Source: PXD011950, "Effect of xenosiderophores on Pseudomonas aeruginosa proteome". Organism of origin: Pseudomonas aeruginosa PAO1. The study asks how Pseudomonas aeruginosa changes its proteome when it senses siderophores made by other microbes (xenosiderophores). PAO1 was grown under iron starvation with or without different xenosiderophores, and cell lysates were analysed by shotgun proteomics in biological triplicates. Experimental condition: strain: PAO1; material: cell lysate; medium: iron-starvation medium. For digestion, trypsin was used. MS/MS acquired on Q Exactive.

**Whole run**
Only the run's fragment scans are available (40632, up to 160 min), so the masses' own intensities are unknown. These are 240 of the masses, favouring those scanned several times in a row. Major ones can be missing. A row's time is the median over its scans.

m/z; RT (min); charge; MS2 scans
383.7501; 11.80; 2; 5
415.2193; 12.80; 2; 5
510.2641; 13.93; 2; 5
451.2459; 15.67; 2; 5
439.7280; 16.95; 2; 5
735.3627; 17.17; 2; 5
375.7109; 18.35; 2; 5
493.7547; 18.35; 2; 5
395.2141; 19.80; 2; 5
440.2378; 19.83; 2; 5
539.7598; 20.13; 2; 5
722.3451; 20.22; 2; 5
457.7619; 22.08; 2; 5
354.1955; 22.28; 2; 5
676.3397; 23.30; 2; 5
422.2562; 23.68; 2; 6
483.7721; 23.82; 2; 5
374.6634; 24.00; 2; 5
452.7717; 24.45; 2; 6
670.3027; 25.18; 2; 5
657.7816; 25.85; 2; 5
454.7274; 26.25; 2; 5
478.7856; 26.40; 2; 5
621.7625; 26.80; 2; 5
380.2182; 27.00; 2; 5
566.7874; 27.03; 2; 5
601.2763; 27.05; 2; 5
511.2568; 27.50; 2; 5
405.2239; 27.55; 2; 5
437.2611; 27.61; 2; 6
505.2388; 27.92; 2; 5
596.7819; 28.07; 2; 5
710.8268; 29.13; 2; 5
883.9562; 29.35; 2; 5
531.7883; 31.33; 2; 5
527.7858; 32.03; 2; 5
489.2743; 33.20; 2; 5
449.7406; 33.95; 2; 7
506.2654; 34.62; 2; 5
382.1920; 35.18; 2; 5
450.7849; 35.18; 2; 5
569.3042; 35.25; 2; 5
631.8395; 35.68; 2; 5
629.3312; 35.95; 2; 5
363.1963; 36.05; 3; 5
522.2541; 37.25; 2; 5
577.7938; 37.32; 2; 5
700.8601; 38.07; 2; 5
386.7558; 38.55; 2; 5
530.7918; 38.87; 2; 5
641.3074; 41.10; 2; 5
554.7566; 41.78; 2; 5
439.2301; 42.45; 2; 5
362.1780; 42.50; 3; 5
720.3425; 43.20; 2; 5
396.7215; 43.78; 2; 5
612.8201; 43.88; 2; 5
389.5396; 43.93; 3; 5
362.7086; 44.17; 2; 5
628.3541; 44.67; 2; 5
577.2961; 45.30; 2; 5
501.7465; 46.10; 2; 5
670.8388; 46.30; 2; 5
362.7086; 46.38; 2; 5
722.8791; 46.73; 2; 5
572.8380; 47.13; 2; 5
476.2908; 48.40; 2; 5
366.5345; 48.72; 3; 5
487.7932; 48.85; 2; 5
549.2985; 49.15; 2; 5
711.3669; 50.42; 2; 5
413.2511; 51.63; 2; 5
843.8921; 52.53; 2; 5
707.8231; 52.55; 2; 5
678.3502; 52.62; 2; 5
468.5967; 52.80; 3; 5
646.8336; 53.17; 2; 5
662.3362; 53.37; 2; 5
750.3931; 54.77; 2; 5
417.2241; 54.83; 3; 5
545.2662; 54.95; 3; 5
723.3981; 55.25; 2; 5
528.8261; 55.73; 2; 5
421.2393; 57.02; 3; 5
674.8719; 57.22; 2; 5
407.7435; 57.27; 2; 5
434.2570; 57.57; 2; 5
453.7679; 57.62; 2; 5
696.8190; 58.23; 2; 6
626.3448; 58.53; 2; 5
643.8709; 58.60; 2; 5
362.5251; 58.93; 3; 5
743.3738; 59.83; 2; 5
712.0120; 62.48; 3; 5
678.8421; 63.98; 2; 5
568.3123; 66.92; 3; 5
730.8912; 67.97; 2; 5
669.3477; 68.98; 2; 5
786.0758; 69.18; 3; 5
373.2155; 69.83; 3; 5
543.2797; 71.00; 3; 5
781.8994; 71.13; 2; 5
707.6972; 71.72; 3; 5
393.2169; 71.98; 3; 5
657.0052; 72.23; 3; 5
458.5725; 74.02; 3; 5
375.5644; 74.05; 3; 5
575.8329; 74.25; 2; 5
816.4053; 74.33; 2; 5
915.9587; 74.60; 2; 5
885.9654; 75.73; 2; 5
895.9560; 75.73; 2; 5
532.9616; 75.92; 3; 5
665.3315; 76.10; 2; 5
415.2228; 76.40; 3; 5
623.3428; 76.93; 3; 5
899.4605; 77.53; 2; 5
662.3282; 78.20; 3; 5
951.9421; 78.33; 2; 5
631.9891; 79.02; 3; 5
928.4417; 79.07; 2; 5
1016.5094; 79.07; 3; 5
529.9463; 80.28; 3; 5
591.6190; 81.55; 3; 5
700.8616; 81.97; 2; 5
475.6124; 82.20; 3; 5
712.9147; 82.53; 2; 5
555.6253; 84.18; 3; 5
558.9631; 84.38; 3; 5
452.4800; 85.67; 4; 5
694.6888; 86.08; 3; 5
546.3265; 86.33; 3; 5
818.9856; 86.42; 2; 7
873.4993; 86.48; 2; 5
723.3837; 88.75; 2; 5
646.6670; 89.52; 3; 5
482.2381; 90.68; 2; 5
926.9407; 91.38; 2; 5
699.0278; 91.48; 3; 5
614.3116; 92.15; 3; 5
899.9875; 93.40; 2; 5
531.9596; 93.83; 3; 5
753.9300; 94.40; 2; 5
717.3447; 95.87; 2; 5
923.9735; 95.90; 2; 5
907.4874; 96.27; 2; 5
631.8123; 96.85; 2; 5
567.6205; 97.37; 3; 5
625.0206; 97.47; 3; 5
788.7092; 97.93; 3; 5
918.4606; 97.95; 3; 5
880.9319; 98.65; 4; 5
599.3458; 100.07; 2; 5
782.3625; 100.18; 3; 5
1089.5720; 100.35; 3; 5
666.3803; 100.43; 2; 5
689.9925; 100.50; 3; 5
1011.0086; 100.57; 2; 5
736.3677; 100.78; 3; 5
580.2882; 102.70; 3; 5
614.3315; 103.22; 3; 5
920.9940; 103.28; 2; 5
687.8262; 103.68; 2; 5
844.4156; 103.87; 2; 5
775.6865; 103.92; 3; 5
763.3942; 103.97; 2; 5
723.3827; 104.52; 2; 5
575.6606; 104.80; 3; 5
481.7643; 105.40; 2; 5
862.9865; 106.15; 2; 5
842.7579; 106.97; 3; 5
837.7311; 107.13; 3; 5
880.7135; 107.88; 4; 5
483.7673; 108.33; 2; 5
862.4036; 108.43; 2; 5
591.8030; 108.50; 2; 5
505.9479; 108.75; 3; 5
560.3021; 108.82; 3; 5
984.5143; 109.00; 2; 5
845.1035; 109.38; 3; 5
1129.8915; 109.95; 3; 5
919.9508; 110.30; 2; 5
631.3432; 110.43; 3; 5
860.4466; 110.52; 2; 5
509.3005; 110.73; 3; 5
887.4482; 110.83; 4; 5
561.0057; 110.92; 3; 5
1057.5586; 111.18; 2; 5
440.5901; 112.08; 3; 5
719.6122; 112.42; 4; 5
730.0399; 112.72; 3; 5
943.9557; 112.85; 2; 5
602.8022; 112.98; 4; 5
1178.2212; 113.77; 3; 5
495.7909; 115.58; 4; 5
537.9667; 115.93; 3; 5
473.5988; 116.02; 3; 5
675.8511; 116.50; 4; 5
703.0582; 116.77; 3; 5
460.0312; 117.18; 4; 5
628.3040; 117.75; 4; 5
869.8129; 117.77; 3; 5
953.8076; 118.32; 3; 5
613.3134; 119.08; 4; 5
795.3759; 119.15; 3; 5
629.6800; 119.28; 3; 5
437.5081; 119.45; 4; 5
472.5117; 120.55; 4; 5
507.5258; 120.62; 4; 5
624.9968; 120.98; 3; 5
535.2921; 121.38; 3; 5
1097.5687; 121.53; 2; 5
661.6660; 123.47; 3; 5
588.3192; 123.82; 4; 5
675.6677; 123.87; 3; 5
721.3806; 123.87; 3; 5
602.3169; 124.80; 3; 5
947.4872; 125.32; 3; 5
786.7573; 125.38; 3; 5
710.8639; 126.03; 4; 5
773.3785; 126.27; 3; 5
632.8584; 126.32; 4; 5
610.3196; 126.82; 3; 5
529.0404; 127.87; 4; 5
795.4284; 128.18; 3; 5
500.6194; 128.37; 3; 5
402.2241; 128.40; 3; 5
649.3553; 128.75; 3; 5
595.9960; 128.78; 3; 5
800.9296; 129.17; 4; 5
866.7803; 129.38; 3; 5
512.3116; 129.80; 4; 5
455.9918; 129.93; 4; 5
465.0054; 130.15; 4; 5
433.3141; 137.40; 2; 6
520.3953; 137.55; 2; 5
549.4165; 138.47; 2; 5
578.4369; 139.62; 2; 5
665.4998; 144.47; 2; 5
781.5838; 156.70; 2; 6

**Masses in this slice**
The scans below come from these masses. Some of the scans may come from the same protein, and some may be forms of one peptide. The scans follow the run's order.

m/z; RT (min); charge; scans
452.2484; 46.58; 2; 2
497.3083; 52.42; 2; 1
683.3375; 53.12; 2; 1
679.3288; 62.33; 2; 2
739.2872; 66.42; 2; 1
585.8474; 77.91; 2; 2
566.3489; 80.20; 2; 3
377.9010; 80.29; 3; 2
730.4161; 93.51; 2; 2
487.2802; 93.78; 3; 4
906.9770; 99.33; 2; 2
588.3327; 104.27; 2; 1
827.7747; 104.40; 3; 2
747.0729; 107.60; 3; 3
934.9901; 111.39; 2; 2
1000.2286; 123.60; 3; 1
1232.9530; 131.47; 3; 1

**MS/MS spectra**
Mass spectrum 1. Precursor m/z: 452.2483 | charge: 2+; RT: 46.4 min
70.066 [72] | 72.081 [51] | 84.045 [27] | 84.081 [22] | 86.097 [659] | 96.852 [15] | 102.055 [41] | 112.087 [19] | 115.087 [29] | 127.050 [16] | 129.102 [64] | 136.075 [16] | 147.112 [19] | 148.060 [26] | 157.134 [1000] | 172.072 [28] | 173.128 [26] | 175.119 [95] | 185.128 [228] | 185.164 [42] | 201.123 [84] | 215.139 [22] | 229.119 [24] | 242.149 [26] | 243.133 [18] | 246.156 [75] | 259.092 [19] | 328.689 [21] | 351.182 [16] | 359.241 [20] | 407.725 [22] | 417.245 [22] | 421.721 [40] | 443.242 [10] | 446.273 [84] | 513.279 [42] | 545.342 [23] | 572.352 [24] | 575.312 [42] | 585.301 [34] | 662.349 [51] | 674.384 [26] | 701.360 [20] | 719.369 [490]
Match: AIGSESLAR (0.99)
Peak annotations:
m/z 84.045: immonium E-H2O
m/z 86.097: immonium L/I
m/z 102.055: immonium E
m/z 112.087: immonium R-NH3
m/z 157.134: a2
m/z 173.128: int(SL-CO)
m/z 175.119: y1
m/z 185.128: b2
m/z 201.123: int(SL)
m/z 242.149: b3
m/z 246.156: y2
m/z 351.182: y7-H2O²⁺
m/z 359.241: y3
m/z 407.725: y8-H2O²⁺
m/z 443.242: parent-H2O²⁺
m/z 446.273: y4
m/z 575.312: y5
m/z 662.349: y6
m/z 701.360: y7-H2O
m/z 719.369: y7

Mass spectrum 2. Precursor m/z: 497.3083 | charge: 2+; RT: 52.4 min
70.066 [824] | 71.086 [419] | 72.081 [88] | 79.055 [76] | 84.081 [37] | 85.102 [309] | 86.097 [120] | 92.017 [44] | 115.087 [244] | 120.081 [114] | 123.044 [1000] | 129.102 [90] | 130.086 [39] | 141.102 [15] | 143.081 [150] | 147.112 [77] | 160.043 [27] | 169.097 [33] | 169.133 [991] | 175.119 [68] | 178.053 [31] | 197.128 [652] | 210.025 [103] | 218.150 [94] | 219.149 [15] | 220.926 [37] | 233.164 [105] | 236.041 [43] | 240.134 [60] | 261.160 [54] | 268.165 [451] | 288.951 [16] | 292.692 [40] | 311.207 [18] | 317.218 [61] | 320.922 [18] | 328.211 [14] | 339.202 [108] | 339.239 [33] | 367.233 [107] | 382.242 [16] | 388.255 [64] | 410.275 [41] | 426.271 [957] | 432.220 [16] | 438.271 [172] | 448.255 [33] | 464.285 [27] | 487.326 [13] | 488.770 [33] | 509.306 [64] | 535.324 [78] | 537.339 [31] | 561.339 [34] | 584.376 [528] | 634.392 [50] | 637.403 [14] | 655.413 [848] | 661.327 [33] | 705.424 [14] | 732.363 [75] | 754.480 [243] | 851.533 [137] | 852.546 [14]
Match: AAPVAPVAVAK (0.99)
Peak annotations:
m/z 70.066: immonium P
m/z 72.081: immonium V
m/z 84.081: immonium K-NH3
m/z 115.087: a2
m/z 129.102: y1-H2O
m/z 130.086: y1-NH3
m/z 141.102: int(AP-CO)
m/z 143.081: b2
m/z 147.112: y1
m/z 169.097: int(AP)
m/z 169.133: int(PV-CO)
m/z 197.128: int(PV)
m/z 218.150: y2
m/z 240.134: b3
m/z 268.165: int(APV)
m/z 292.692: y6²⁺
m/z 311.207: a4
m/z 317.218: y3
m/z 328.211: y7²⁺
m/z 339.202: b4
m/z 367.233: int(VAPV)
m/z 388.255: y4
m/z 426.271: y9²⁺
m/z 438.271: int(PVAVA)
m/z 464.285: int(PVAPV)
m/z 487.326: y5
m/z 535.324: int(PVAPVA)
m/z 584.376: y6
m/z 655.413: y7
m/z 754.480: y8
m/z 851.533: y9

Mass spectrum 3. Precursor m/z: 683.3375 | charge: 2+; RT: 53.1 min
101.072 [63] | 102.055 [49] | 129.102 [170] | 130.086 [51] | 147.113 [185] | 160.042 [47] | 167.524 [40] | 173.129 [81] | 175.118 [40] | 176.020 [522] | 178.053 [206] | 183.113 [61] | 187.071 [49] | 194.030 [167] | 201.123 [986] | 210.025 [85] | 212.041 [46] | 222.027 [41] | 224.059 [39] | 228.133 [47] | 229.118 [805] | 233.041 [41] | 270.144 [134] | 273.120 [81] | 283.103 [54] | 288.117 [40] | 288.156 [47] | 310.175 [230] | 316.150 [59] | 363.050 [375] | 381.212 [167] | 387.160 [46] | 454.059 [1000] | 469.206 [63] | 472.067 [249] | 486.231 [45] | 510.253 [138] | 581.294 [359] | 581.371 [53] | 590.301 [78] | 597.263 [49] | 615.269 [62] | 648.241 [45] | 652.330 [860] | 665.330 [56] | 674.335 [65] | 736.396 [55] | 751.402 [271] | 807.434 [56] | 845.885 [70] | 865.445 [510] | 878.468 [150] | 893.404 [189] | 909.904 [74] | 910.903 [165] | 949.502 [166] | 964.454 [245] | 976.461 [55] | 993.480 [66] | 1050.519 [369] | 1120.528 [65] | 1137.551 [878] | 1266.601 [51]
Match: VESGQNVAAEAYK (0.99)
Peak annotations:
m/z 101.072: immonium Q
m/z 102.055: immonium E
m/z 129.102: y1-H2O
m/z 130.086: y1-NH3
m/z 147.113: y1
m/z 201.123: a2
m/z 229.118: b2
m/z 273.120: int(SGQ)
m/z 288.156: a3
m/z 310.175: y2
m/z 316.150: b3
m/z 381.212: y3
m/z 387.160: int(SGQN)
m/z 510.253: y4
m/z 581.294: y5
m/z 597.263: b6-H2O
m/z 615.269: b6
m/z 652.330: y6
m/z 674.335: parent-H2O²⁺
m/z 751.402: y7
m/z 865.445: y8
m/z 976.461: y9-NH3
m/z 1050.519: y10
m/z 1120.528: y11-NH3
m/z 1137.551: y11
m/z 1266.601: y12

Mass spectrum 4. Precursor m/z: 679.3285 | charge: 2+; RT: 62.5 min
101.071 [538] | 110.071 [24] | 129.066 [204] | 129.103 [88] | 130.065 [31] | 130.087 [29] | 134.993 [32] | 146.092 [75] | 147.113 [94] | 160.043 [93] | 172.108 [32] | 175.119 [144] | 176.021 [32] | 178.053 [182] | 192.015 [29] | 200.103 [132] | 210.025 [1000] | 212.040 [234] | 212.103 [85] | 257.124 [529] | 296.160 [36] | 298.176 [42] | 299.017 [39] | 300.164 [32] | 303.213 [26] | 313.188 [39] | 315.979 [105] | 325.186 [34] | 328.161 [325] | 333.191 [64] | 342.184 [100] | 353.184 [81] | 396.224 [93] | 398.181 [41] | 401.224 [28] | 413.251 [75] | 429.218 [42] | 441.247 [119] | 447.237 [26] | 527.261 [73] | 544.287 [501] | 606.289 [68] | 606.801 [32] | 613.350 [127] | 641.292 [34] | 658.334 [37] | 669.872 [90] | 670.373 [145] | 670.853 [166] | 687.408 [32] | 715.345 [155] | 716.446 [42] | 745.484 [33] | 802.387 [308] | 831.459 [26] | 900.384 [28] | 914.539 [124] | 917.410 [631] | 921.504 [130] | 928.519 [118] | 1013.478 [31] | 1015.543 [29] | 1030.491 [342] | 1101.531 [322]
Match: GAQALDSGNPNWK (0.99)
Peak annotations:
m/z 101.071: a2
m/z 129.066: b2
m/z 129.103: y1-H2O
m/z 130.087: y1-NH3
m/z 147.113: y1
m/z 172.108: int(AQ-CO)
m/z 200.103: int(AQ)
m/z 212.103: int(NP)
m/z 257.124: b3
m/z 300.164: a4
m/z 313.188: int(QAL)
m/z 328.161: b4
m/z 333.191: y2
m/z 398.181: int(PNW)
m/z 413.251: a5
m/z 441.247: b5
m/z 447.237: y3
m/z 527.261: y4-NH3
m/z 544.287: y4
m/z 606.289: y11-H2O²⁺
m/z 641.292: y5-NH3
m/z 658.334: y5
m/z 715.345: y6
m/z 802.387: y7
m/z 900.384: y8-NH3
m/z 917.410: y8
m/z 1013.478: y9-NH3
m/z 1030.491: y9
m/z 1101.531: y10

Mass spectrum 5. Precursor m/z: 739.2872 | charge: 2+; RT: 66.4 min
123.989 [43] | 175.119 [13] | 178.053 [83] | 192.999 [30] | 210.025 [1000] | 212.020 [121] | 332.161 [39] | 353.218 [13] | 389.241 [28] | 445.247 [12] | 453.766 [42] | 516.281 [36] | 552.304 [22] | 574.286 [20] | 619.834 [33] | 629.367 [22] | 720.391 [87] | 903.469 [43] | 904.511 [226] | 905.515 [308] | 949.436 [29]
Match: unknown

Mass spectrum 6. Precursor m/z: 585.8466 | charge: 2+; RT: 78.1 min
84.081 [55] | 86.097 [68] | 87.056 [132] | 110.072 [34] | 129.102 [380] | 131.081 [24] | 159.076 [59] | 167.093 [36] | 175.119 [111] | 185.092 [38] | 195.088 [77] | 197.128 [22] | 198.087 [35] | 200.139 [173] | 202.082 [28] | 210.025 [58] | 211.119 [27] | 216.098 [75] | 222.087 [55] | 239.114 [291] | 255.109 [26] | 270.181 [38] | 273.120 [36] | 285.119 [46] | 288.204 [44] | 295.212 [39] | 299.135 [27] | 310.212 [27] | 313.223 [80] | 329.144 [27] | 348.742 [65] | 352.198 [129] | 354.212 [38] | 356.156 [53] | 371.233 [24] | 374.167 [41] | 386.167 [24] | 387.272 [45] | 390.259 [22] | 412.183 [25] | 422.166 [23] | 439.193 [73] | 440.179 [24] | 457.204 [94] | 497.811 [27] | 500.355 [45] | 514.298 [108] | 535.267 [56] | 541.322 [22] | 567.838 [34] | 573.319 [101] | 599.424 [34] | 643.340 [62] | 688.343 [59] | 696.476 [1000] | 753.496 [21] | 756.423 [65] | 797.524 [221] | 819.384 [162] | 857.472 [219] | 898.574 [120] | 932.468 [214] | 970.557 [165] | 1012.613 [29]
Match: ASNTTPVLVLR (0.99)
Peak annotations:
m/z 86.097: immonium L/I
m/z 87.056: immonium N
m/z 131.081: a2
m/z 159.076: b2
m/z 175.119: y1
m/z 255.109: b3-H2O
m/z 273.120: b3
m/z 288.204: y2
m/z 310.212: int(PVL)
m/z 348.742: y6²⁺
m/z 356.156: b4-H2O
m/z 374.167: b4
m/z 387.272: y3
m/z 390.259: y7-H2O²⁺
m/z 457.204: b5-H2O
m/z 497.811: y9-H2O²⁺
m/z 500.355: y4
m/z 541.322: y10-H2O²⁺
m/z 599.424: y5
m/z 696.476: y6
m/z 797.524: y7
m/z 898.574: y8
m/z 1012.613: y9
Likely co-fragmented peptide: THLMDAMPVR (2+, m/z 585.79): b2 239.114, b3 352.198, y5 573.319, y6 688.343, y7 819.384, y8 932.468

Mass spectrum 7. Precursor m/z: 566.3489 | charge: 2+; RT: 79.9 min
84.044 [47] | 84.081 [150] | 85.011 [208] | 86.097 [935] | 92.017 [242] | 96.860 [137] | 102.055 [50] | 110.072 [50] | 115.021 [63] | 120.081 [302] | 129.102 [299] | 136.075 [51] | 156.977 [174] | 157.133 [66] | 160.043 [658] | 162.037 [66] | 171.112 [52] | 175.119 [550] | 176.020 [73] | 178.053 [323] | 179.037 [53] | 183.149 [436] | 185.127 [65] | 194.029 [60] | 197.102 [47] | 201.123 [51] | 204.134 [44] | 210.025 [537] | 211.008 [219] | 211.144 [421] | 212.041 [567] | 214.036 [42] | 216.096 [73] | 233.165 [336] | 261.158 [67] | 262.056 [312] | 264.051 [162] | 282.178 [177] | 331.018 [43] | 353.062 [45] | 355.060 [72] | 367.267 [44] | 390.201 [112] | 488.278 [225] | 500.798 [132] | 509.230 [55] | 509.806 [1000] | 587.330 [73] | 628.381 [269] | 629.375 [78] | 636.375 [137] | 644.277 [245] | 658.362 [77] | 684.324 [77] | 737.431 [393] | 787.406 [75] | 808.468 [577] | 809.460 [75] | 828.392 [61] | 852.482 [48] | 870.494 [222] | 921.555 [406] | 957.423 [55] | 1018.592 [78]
Match: LPLATSFVKR (0.99)
Peak annotations:
m/z 84.081: immonium K-NH3
m/z 86.097: immonium L/I
m/z 120.081: immonium F
m/z 157.133: int(LA-CO)
m/z 175.119: y1
m/z 183.149: a2
m/z 185.127: int(LA)
m/z 211.144: b2
m/z 500.798: y9-H2O²⁺
m/z 509.806: y9²⁺
m/z 737.431: y6
m/z 808.468: y7
m/z 921.555: y8

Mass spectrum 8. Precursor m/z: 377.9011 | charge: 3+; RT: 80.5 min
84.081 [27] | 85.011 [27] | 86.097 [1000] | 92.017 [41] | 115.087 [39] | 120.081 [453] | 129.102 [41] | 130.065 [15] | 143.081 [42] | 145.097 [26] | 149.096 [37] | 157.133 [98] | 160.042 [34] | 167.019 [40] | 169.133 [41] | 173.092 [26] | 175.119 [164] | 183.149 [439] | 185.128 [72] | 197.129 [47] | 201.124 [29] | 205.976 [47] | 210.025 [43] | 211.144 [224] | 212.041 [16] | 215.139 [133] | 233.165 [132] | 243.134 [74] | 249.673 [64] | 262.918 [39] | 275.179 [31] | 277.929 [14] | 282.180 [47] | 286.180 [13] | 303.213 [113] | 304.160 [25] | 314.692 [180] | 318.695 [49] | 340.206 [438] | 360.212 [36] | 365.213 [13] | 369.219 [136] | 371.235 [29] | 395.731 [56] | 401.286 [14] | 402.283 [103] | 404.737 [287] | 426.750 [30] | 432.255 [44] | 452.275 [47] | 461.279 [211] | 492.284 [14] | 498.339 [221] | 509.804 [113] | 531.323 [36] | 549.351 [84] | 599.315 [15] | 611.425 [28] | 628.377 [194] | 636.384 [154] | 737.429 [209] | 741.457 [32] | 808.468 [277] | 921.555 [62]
Same neutral mass as scan 7, at another charge. Shared peaks include that scan's b2, y1, y6, y7, y8 and y9²⁺.
Match: LPLATSFVKR (0.99)
Peak annotations:
m/z 84.081: immonium K-NH3
m/z 86.097: immonium L/I
m/z 120.081: immonium F
m/z 145.097: int(AT-CO)
m/z 157.133: int(LA-CO)
m/z 173.092: int(AT)
m/z 175.119: y1
m/z 183.149: a2
m/z 185.128: int(LA)
m/z 211.144: b2
m/z 275.179: y4²⁺
m/z 282.180: int(PLA)
m/z 303.213: y2
m/z 318.695: y5²⁺
m/z 340.206: y9³⁺
m/z 360.212: y6-H2O²⁺
m/z 369.219: y6²⁺
m/z 395.731: y7-H2O²⁺
m/z 402.283: y3
m/z 404.737: y7²⁺
m/z 452.275: y8-H2O²⁺
m/z 461.279: y8²⁺
m/z 509.804: y9²⁺
m/z 549.351: y4
m/z 636.384: y5
m/z 737.429: y6
m/z 808.468: y7
m/z 921.555: y8

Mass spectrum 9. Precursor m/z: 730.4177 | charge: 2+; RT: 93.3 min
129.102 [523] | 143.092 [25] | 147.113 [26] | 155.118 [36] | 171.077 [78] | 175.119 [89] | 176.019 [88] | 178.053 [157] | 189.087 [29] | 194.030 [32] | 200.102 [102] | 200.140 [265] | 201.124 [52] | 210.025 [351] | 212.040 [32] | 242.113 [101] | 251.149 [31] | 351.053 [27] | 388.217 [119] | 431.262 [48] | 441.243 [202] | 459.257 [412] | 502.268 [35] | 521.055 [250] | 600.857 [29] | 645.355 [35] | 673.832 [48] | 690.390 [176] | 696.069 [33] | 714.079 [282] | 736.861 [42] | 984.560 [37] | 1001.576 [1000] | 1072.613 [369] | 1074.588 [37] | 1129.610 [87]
Match: STAKAPTLPASIFR (0.90)
Peak annotations:
m/z 171.077: b2-H2O
m/z 175.119: y1
m/z 189.087: b2
m/z 200.140: int(AK)
m/z 201.124: int(SI)
m/z 242.113: b3-H2O
m/z 388.217: b4
m/z 431.262: a5
m/z 441.243: b5-H2O
m/z 459.257: b5
m/z 600.857: y11²⁺
m/z 690.390: y6
m/z 984.560: y9-NH3
m/z 1001.576: y9
m/z 1072.613: y10

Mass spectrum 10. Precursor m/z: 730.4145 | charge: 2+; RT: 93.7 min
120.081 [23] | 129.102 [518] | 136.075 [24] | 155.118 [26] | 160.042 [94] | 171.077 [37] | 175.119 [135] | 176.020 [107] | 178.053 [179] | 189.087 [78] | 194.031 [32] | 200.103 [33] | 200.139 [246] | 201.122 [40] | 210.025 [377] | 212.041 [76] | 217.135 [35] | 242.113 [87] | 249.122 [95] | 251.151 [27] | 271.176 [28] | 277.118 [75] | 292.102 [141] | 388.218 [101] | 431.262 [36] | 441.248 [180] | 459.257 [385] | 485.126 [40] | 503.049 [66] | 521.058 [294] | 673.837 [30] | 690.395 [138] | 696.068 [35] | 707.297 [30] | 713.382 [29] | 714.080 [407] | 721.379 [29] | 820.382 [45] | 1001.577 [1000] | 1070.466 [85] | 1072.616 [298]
The same precursor as scan 9 and at about the same time. Recurring here: that scan's b2, b4, b5, y1, y6, y9 and y10.
Match: STAKAPTLPASIFR (0.90)
Peak annotations:
m/z 120.081: immonium F
m/z 171.077: b2-H2O
m/z 175.119: y1
m/z 189.087: b2
m/z 200.139: int(AK)
m/z 201.122: int(SI)
m/z 242.113: b3-H2O
m/z 271.176: int(AKA)
m/z 388.218: b4
m/z 431.262: a5
m/z 441.248: b5-H2O
m/z 459.257: b5
m/z 690.395: y6
m/z 1001.577: y9
m/z 1072.616: y10

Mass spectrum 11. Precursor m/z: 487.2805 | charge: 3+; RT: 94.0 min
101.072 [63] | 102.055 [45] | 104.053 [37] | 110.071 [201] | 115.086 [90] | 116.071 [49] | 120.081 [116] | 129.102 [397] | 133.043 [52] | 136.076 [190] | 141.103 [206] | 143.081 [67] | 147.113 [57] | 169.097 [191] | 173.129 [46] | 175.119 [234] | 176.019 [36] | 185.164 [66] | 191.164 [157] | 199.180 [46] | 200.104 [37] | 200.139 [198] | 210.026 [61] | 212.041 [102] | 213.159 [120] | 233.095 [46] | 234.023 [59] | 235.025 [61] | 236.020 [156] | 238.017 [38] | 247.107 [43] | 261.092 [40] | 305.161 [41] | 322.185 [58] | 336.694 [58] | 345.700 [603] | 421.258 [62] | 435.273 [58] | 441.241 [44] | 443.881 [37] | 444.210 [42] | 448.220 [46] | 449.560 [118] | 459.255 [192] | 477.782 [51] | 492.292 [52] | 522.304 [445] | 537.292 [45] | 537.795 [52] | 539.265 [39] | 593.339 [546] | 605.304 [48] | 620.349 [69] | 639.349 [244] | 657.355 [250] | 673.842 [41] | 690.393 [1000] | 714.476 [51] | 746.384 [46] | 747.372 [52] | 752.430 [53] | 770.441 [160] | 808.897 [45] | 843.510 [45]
The same neutral mass as scan 9, at another charge. Recurring here: scan 9's b5, y1 and y6.
Match: STAKAPTLPASIFR (0.99)
Peak annotations:
m/z 120.081: immonium F
m/z 141.103: int(AP-CO)
m/z 169.097: int(AP)
m/z 175.119: y1
m/z 200.139: int(AK)
m/z 305.161: y2-NH3
m/z 322.185: y2
m/z 336.694: y6-H2O²⁺
m/z 345.700: y6²⁺
m/z 435.273: y3
m/z 441.241: b5-H2O
m/z 459.255: b5
m/z 492.292: y9-H2O²⁺
m/z 522.304: y4
m/z 593.339: y5
m/z 639.349: b7-H2O
m/z 657.355: b7
m/z 690.393: y6
m/z 752.430: b8-H2O
m/z 770.441: b8

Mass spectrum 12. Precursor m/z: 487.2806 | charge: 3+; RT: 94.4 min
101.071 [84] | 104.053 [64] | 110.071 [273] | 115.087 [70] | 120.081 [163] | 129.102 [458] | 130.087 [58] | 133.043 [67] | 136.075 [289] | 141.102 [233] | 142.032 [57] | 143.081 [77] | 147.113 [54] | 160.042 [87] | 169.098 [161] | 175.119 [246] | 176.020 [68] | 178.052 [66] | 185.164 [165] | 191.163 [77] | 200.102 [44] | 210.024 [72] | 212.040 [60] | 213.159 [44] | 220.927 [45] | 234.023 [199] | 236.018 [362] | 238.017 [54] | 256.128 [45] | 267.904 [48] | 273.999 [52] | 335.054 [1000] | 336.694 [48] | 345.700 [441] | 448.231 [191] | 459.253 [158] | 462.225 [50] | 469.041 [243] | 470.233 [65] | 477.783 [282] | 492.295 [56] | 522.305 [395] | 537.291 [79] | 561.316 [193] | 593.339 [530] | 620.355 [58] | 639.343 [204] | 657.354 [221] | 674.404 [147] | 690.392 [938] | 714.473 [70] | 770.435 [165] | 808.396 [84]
The same precursor as scan 11 and at about the same time. Shared peaks include that scan's b5, b7, b8, y1, y4, y5, y6 and y6²⁺.
Match: STAKAPTLPASIFR (0.90)
Peak annotations:
m/z 120.081: immonium F
m/z 175.119: y1
m/z 256.128: int(PAS)
m/z 336.694: y6-H2O²⁺
m/z 345.700: y6²⁺
m/z 459.253: b5
m/z 522.305: y4
m/z 561.316: b12-NH3²⁺
m/z 593.339: y5
m/z 639.343: b7-H2O
m/z 657.354: b7
m/z 690.392: y6
m/z 770.435: b8

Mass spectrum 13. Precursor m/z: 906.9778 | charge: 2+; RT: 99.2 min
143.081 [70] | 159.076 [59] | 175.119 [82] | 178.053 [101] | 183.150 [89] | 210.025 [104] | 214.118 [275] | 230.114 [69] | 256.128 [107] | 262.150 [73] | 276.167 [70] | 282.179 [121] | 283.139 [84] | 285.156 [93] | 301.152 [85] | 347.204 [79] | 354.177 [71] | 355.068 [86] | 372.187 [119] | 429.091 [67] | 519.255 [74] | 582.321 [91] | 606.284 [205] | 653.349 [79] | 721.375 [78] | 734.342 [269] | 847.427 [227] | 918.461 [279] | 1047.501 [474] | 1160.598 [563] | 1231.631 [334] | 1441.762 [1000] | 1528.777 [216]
Match: AAAASPLALEALQSGDATR (0.99)
Peak annotations:
m/z 143.081: b2
m/z 159.076: int(AS)
m/z 175.119: y1
m/z 214.118: b3
m/z 230.114: int(AAS)
m/z 256.128: int(ASP)
m/z 276.167: y2
m/z 282.179: int(PLA)
m/z 285.156: b4
m/z 301.152: int(AAAS)
m/z 347.204: y3
m/z 354.177: b5-H2O
m/z 372.187: b5
m/z 519.255: y5
m/z 582.321: b7
m/z 606.284: y6
m/z 734.342: y7
m/z 847.427: y8
m/z 918.461: y9
m/z 1047.501: y10
m/z 1160.598: y11
m/z 1231.631: y12
m/z 1441.762: y14

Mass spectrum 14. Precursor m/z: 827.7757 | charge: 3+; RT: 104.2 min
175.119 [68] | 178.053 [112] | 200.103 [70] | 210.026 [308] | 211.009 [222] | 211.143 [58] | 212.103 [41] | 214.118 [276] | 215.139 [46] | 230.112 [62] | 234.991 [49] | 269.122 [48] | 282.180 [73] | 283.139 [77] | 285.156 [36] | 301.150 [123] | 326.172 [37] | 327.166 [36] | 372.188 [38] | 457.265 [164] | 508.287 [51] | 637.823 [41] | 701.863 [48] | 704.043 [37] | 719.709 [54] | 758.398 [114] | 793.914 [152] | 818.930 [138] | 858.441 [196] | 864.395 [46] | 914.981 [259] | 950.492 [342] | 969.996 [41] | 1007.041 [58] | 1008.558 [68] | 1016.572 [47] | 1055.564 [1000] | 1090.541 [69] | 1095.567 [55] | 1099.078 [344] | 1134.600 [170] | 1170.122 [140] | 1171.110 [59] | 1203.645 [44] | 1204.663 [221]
Against scan 13, this peptide measures about 668.36 Da heavier. The peaks in common include scan 13's b3, b4, b5 and y1.
Match: AAAASPLALEALQSGDATRIEAAQR (0.99)
Peak annotations:
m/z 175.119: y1
m/z 200.103: int(AQ)
m/z 211.143: int(PL)
m/z 212.103: int(AAS-H2O)
m/z 214.118: b3
m/z 230.112: int(AAS)
m/z 282.180: int(PLA)
m/z 285.156: b4
m/z 301.150: int(AAAS)
m/z 327.166: int(AASP)
m/z 372.188: b5
m/z 508.287: y9²⁺
m/z 637.823: y12²⁺
m/z 701.863: y13²⁺
m/z 758.398: y14²⁺
m/z 793.914: y15²⁺
m/z 858.441: y16²⁺
m/z 914.981: y17²⁺
m/z 950.492: y18²⁺
m/z 1007.041: y19²⁺
m/z 1055.564: y20²⁺
m/z 1099.078: y21²⁺
m/z 1134.600: y22²⁺
m/z 1170.122: y23²⁺

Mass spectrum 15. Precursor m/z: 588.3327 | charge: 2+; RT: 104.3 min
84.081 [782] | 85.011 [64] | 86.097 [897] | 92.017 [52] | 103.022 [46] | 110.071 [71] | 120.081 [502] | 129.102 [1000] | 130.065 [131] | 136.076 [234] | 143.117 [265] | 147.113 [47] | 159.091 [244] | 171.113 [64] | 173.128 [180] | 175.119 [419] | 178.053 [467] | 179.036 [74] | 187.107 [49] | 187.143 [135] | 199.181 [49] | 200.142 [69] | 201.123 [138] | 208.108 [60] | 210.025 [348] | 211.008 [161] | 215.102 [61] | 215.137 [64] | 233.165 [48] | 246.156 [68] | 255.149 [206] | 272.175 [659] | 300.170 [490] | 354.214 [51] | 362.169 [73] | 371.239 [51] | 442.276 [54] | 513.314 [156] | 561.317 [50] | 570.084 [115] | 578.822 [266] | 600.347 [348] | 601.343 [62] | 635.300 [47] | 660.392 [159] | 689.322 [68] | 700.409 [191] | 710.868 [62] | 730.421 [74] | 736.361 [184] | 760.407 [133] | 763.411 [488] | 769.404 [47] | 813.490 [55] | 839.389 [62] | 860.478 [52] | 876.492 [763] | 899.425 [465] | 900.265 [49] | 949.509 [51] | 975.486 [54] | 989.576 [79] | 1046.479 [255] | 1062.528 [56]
Match: WLLYSAAPVR (0.99)
Peak annotations:
m/z 86.097: immonium L/I
m/z 136.076: immonium Y
m/z 159.091: immonium W
m/z 175.119: y1
m/z 272.175: a2
m/z 300.170: b2
m/z 354.214: y3-NH3
m/z 371.239: y3
m/z 442.276: y4
m/z 513.314: y5
m/z 600.347: y6
m/z 763.411: y7
m/z 876.492: y8
m/z 989.576: y9

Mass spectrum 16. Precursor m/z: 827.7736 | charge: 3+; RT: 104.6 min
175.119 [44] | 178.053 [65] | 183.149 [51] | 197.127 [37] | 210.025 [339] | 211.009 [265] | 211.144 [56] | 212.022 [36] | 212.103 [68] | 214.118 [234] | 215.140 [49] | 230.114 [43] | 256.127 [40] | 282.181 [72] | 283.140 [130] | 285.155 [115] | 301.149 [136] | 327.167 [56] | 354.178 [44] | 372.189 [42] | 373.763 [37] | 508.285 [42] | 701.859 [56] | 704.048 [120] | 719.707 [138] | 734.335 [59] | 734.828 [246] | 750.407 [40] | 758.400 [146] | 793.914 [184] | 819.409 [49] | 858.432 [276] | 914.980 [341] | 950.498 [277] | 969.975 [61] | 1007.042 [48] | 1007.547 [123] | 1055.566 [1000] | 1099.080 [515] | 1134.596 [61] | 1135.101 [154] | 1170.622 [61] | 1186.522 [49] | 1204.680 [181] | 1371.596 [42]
Same precursor as scan 14 and at about the same time. Recurring here: scan 14's y15²⁺, y16²⁺, y17²⁺, y18²⁺, y19²⁺, y20²⁺, y21²⁺ and y22²⁺.
Match: AAAASPLALEALQSGDATRIEAAQR (0.99)
Peak annotations:
m/z 175.119: y1
m/z 183.149: int(PL-CO)
m/z 211.144: int(PL)
m/z 212.103: int(AAS-H2O)
m/z 214.118: b3
m/z 230.114: int(AAS)
m/z 256.127: int(ASP)
m/z 282.181: int(PLA)
m/z 285.155: b4
m/z 301.149: int(AAAS)
m/z 327.167: int(AASP)
m/z 354.178: b5-H2O
m/z 372.189: b5
m/z 508.285: y9²⁺
m/z 701.859: y13²⁺
m/z 758.400: y14²⁺
m/z 793.914: y15²⁺
m/z 858.432: y16²⁺
m/z 914.980: y17²⁺
m/z 950.498: y18²⁺
m/z 1007.042: y19²⁺
m/z 1055.566: y20²⁺
m/z 1099.080: y21²⁺
m/z 1134.596: y22²⁺
m/z 1135.101: y22²⁺ 13C

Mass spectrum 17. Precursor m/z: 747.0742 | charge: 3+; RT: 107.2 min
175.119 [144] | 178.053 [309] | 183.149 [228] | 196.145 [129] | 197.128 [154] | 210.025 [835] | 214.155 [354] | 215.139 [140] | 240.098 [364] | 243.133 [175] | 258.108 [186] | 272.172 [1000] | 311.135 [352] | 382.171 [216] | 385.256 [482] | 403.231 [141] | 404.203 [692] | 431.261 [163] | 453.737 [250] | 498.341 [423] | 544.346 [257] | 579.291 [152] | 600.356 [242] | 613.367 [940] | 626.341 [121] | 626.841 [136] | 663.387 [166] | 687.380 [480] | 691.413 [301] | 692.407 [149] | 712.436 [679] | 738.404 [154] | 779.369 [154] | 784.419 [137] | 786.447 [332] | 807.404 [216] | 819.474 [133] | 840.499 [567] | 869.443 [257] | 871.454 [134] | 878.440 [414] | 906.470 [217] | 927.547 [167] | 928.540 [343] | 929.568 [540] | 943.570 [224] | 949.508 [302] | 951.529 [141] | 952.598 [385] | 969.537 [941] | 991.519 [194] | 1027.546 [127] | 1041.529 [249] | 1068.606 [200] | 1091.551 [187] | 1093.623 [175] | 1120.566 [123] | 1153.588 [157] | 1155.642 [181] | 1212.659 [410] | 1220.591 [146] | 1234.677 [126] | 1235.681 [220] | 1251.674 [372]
Match: IEKNDLASGVGSVEQVDILPR (0.90)
Peak annotations:
m/z 175.119: y1
m/z 215.139: a2
m/z 243.133: b2
m/z 272.172: y2
m/z 385.256: y3
m/z 498.341: y4
m/z 613.367: y5
m/z 712.436: y6
m/z 784.419: b7
m/z 840.499: y7
m/z 871.454: b8
m/z 951.529: y8-H2O
m/z 969.537: y8
m/z 1027.546: b10
m/z 1068.606: y9
m/z 1153.588: b12-H2O
m/z 1155.642: y10
m/z 1212.659: y11

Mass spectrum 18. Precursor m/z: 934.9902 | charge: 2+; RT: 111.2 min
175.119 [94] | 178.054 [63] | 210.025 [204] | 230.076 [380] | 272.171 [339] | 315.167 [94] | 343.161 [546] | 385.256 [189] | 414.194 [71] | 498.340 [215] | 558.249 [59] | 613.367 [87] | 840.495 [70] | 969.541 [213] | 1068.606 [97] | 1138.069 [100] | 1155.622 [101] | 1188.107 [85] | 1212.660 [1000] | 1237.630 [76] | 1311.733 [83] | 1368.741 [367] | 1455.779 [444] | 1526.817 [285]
Relative to scan 17, this peptide measures about 370.23 Da lighter. Recurring here: scan 17's y2, y3, y4, y5, y7, y8, y9 and y11. Moved by the same mass: that scan's b7 to 414.194 (b4 here).
Match: NDLASGVGSVEQVDILPR (0.99)
Peak annotations:
m/z 175.119: y1
m/z 230.076: b2
m/z 272.171: y2
m/z 315.167: a3
m/z 343.161: b3
m/z 385.256: y3
m/z 414.194: b4
m/z 498.340: y4
m/z 558.249: b6
m/z 613.367: y5
m/z 840.495: y7
m/z 969.541: y8
m/z 1068.606: y9
m/z 1212.660: y11
m/z 1311.733: y12
m/z 1368.741: y13
m/z 1455.779: y14
m/z 1526.817: y15

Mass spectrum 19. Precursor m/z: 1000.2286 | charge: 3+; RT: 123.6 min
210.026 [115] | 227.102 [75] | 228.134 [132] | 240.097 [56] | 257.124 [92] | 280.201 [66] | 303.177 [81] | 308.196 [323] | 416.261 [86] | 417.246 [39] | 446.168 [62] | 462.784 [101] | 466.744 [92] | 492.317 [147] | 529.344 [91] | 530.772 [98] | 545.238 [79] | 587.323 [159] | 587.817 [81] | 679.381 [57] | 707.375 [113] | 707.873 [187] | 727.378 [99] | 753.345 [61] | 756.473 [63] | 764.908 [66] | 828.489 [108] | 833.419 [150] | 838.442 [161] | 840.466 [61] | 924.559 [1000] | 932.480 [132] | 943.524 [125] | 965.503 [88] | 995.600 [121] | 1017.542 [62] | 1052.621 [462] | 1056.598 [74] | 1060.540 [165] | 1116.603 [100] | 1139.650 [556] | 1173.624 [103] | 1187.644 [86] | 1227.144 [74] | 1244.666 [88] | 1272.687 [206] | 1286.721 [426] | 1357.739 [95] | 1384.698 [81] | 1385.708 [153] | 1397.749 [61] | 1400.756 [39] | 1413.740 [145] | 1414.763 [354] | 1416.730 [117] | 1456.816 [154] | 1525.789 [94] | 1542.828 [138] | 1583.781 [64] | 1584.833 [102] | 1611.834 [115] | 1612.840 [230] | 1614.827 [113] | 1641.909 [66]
Match: ALPPLPGDAGQVQLVQQFSGAPAQVLLQR (0.90)
Peak annotations:
m/z 228.134: int(QV)
m/z 257.124: int(QQ)
m/z 303.177: y2
m/z 308.196: int(LPP)
m/z 416.261: y3
m/z 462.784: y8²⁺
m/z 492.317: b5
m/z 529.344: y4
m/z 756.473: y6
m/z 924.559: y8
m/z 995.600: y9
m/z 1017.542: b11
m/z 1052.621: y10
m/z 1116.603: b12
m/z 1139.650: y11
m/z 1244.666: b13
m/z 1286.721: y12
m/z 1357.739: b14
m/z 1397.749: y13-NH3
m/z 1414.763: y13
m/z 1456.816: b15
m/z 1542.828: y14
m/z 1641.909: y15
Likely co-fragmented peptide: LGC(cam)DVIC(cam)EKPLVPTPEMLDQLAVIER (3+, m/z 999.19): y3 417.246, b4 446.168, b5 545.238, y7 828.489, y8 943.524, y9 1056.598, y10 1187.644, b12 1384.698, y12 1413.740, y14 1611.834

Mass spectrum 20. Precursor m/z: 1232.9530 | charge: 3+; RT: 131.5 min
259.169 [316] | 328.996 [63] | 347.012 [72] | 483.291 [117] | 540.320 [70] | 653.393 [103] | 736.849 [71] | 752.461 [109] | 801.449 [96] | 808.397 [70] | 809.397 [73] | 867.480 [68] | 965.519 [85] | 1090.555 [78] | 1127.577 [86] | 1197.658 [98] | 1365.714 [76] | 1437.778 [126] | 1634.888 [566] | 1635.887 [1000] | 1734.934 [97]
Match: QLIQGLVDC(cam)GC(cam)QVSDVGMVPTPVLYYAANVLEGK picked at isotope +3 (0.60)
Peak annotations:
m/z 483.291: b4
m/z 540.320: b5
m/z 653.393: b6
m/z 752.461: b7
m/z 801.449: y8
m/z 867.480: b8
m/z 1127.577: y10
m/z 1634.888: y15
m/z 1635.887: y15 13C

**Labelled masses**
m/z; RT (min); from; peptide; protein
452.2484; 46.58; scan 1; AIGSESLAR; Phosphomannomutase/phosphoglucomutase (A0A231ZZI0)
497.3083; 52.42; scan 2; AAPVAPVAVAK; Phosphomannomutase/phosphoglucomutase (A0A231ZZI0)
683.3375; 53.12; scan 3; VESGQNVAAEAYK; Phosphomannomutase/phosphoglucomutase (A0A231ZZI0)
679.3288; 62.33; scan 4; GAQALDSGNPNWK; Phosphomannomutase/phosphoglucomutase (A0A231ZZI0)
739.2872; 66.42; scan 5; unknown; -
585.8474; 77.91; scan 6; ASNTTPVLVLR; Phosphomannomutase/phosphoglucomutase (A0A231ZZI0)
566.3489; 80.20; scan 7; LPLATSFVKR; rplP
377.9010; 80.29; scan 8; LPLATSFVKR; rplP
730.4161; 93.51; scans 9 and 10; STAKAPTLPASIFR; Phosphomannomutase/phosphoglucomutase (A0A231ZZI0)
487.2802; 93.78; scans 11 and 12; STAKAPTLPASIFR; Phosphomannomutase/phosphoglucomutase (A0A231ZZI0)
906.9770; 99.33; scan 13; AAAASPLALEALQSGDATR; Phosphomannomutase/phosphoglucomutase (A0A231ZZI0)
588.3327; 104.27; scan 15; WLLYSAAPVR; Phosphomannomutase/phosphoglucomutase (A0A231ZZI0)
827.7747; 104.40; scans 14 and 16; AAAASPLALEALQSGDATRIEAAQR; Phosphomannomutase/phosphoglucomutase (A0A231ZZI0)
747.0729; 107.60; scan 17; IEKNDLASGVGSVEQVDILPR; Phosphomannomutase/phosphoglucomutase (A0A231ZZI0)
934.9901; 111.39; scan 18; NDLASGVGSVEQVDILPR; Phosphomannomutase/phosphoglucomutase (A0A231ZZI0)
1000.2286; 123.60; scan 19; ALPPLPGDAGQVQLVQQFSGAPAQVLLQR; Phosphomannomutase/phosphoglucomutase (A0A231ZZI0)
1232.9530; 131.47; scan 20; QLIQGLVDC(cam)GC(cam)QVSDVGMVPTPVLYYAANVLEGK picked at isotope +3 (uncertain); Phosphomannomutase/phosphoglucomutase (A0A231ZZI0), if the peptide is right

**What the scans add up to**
- Scans 1, 2, 3, 4, 6, 9, 10, 11, 12, 13, 14, 15, 16, 17, 18 and 19: 12 peptides of Phosphomannomutase/phosphoglucomutase (CAZ10_32300, A0A231ZZI0). These scans cover residues 96-120, 160-172, 177-186, 208-236, 244-256, 356-366, 407-420, 443-451, 543-563 and 827-837 of its 868 residues. Scan 20 may belong here too.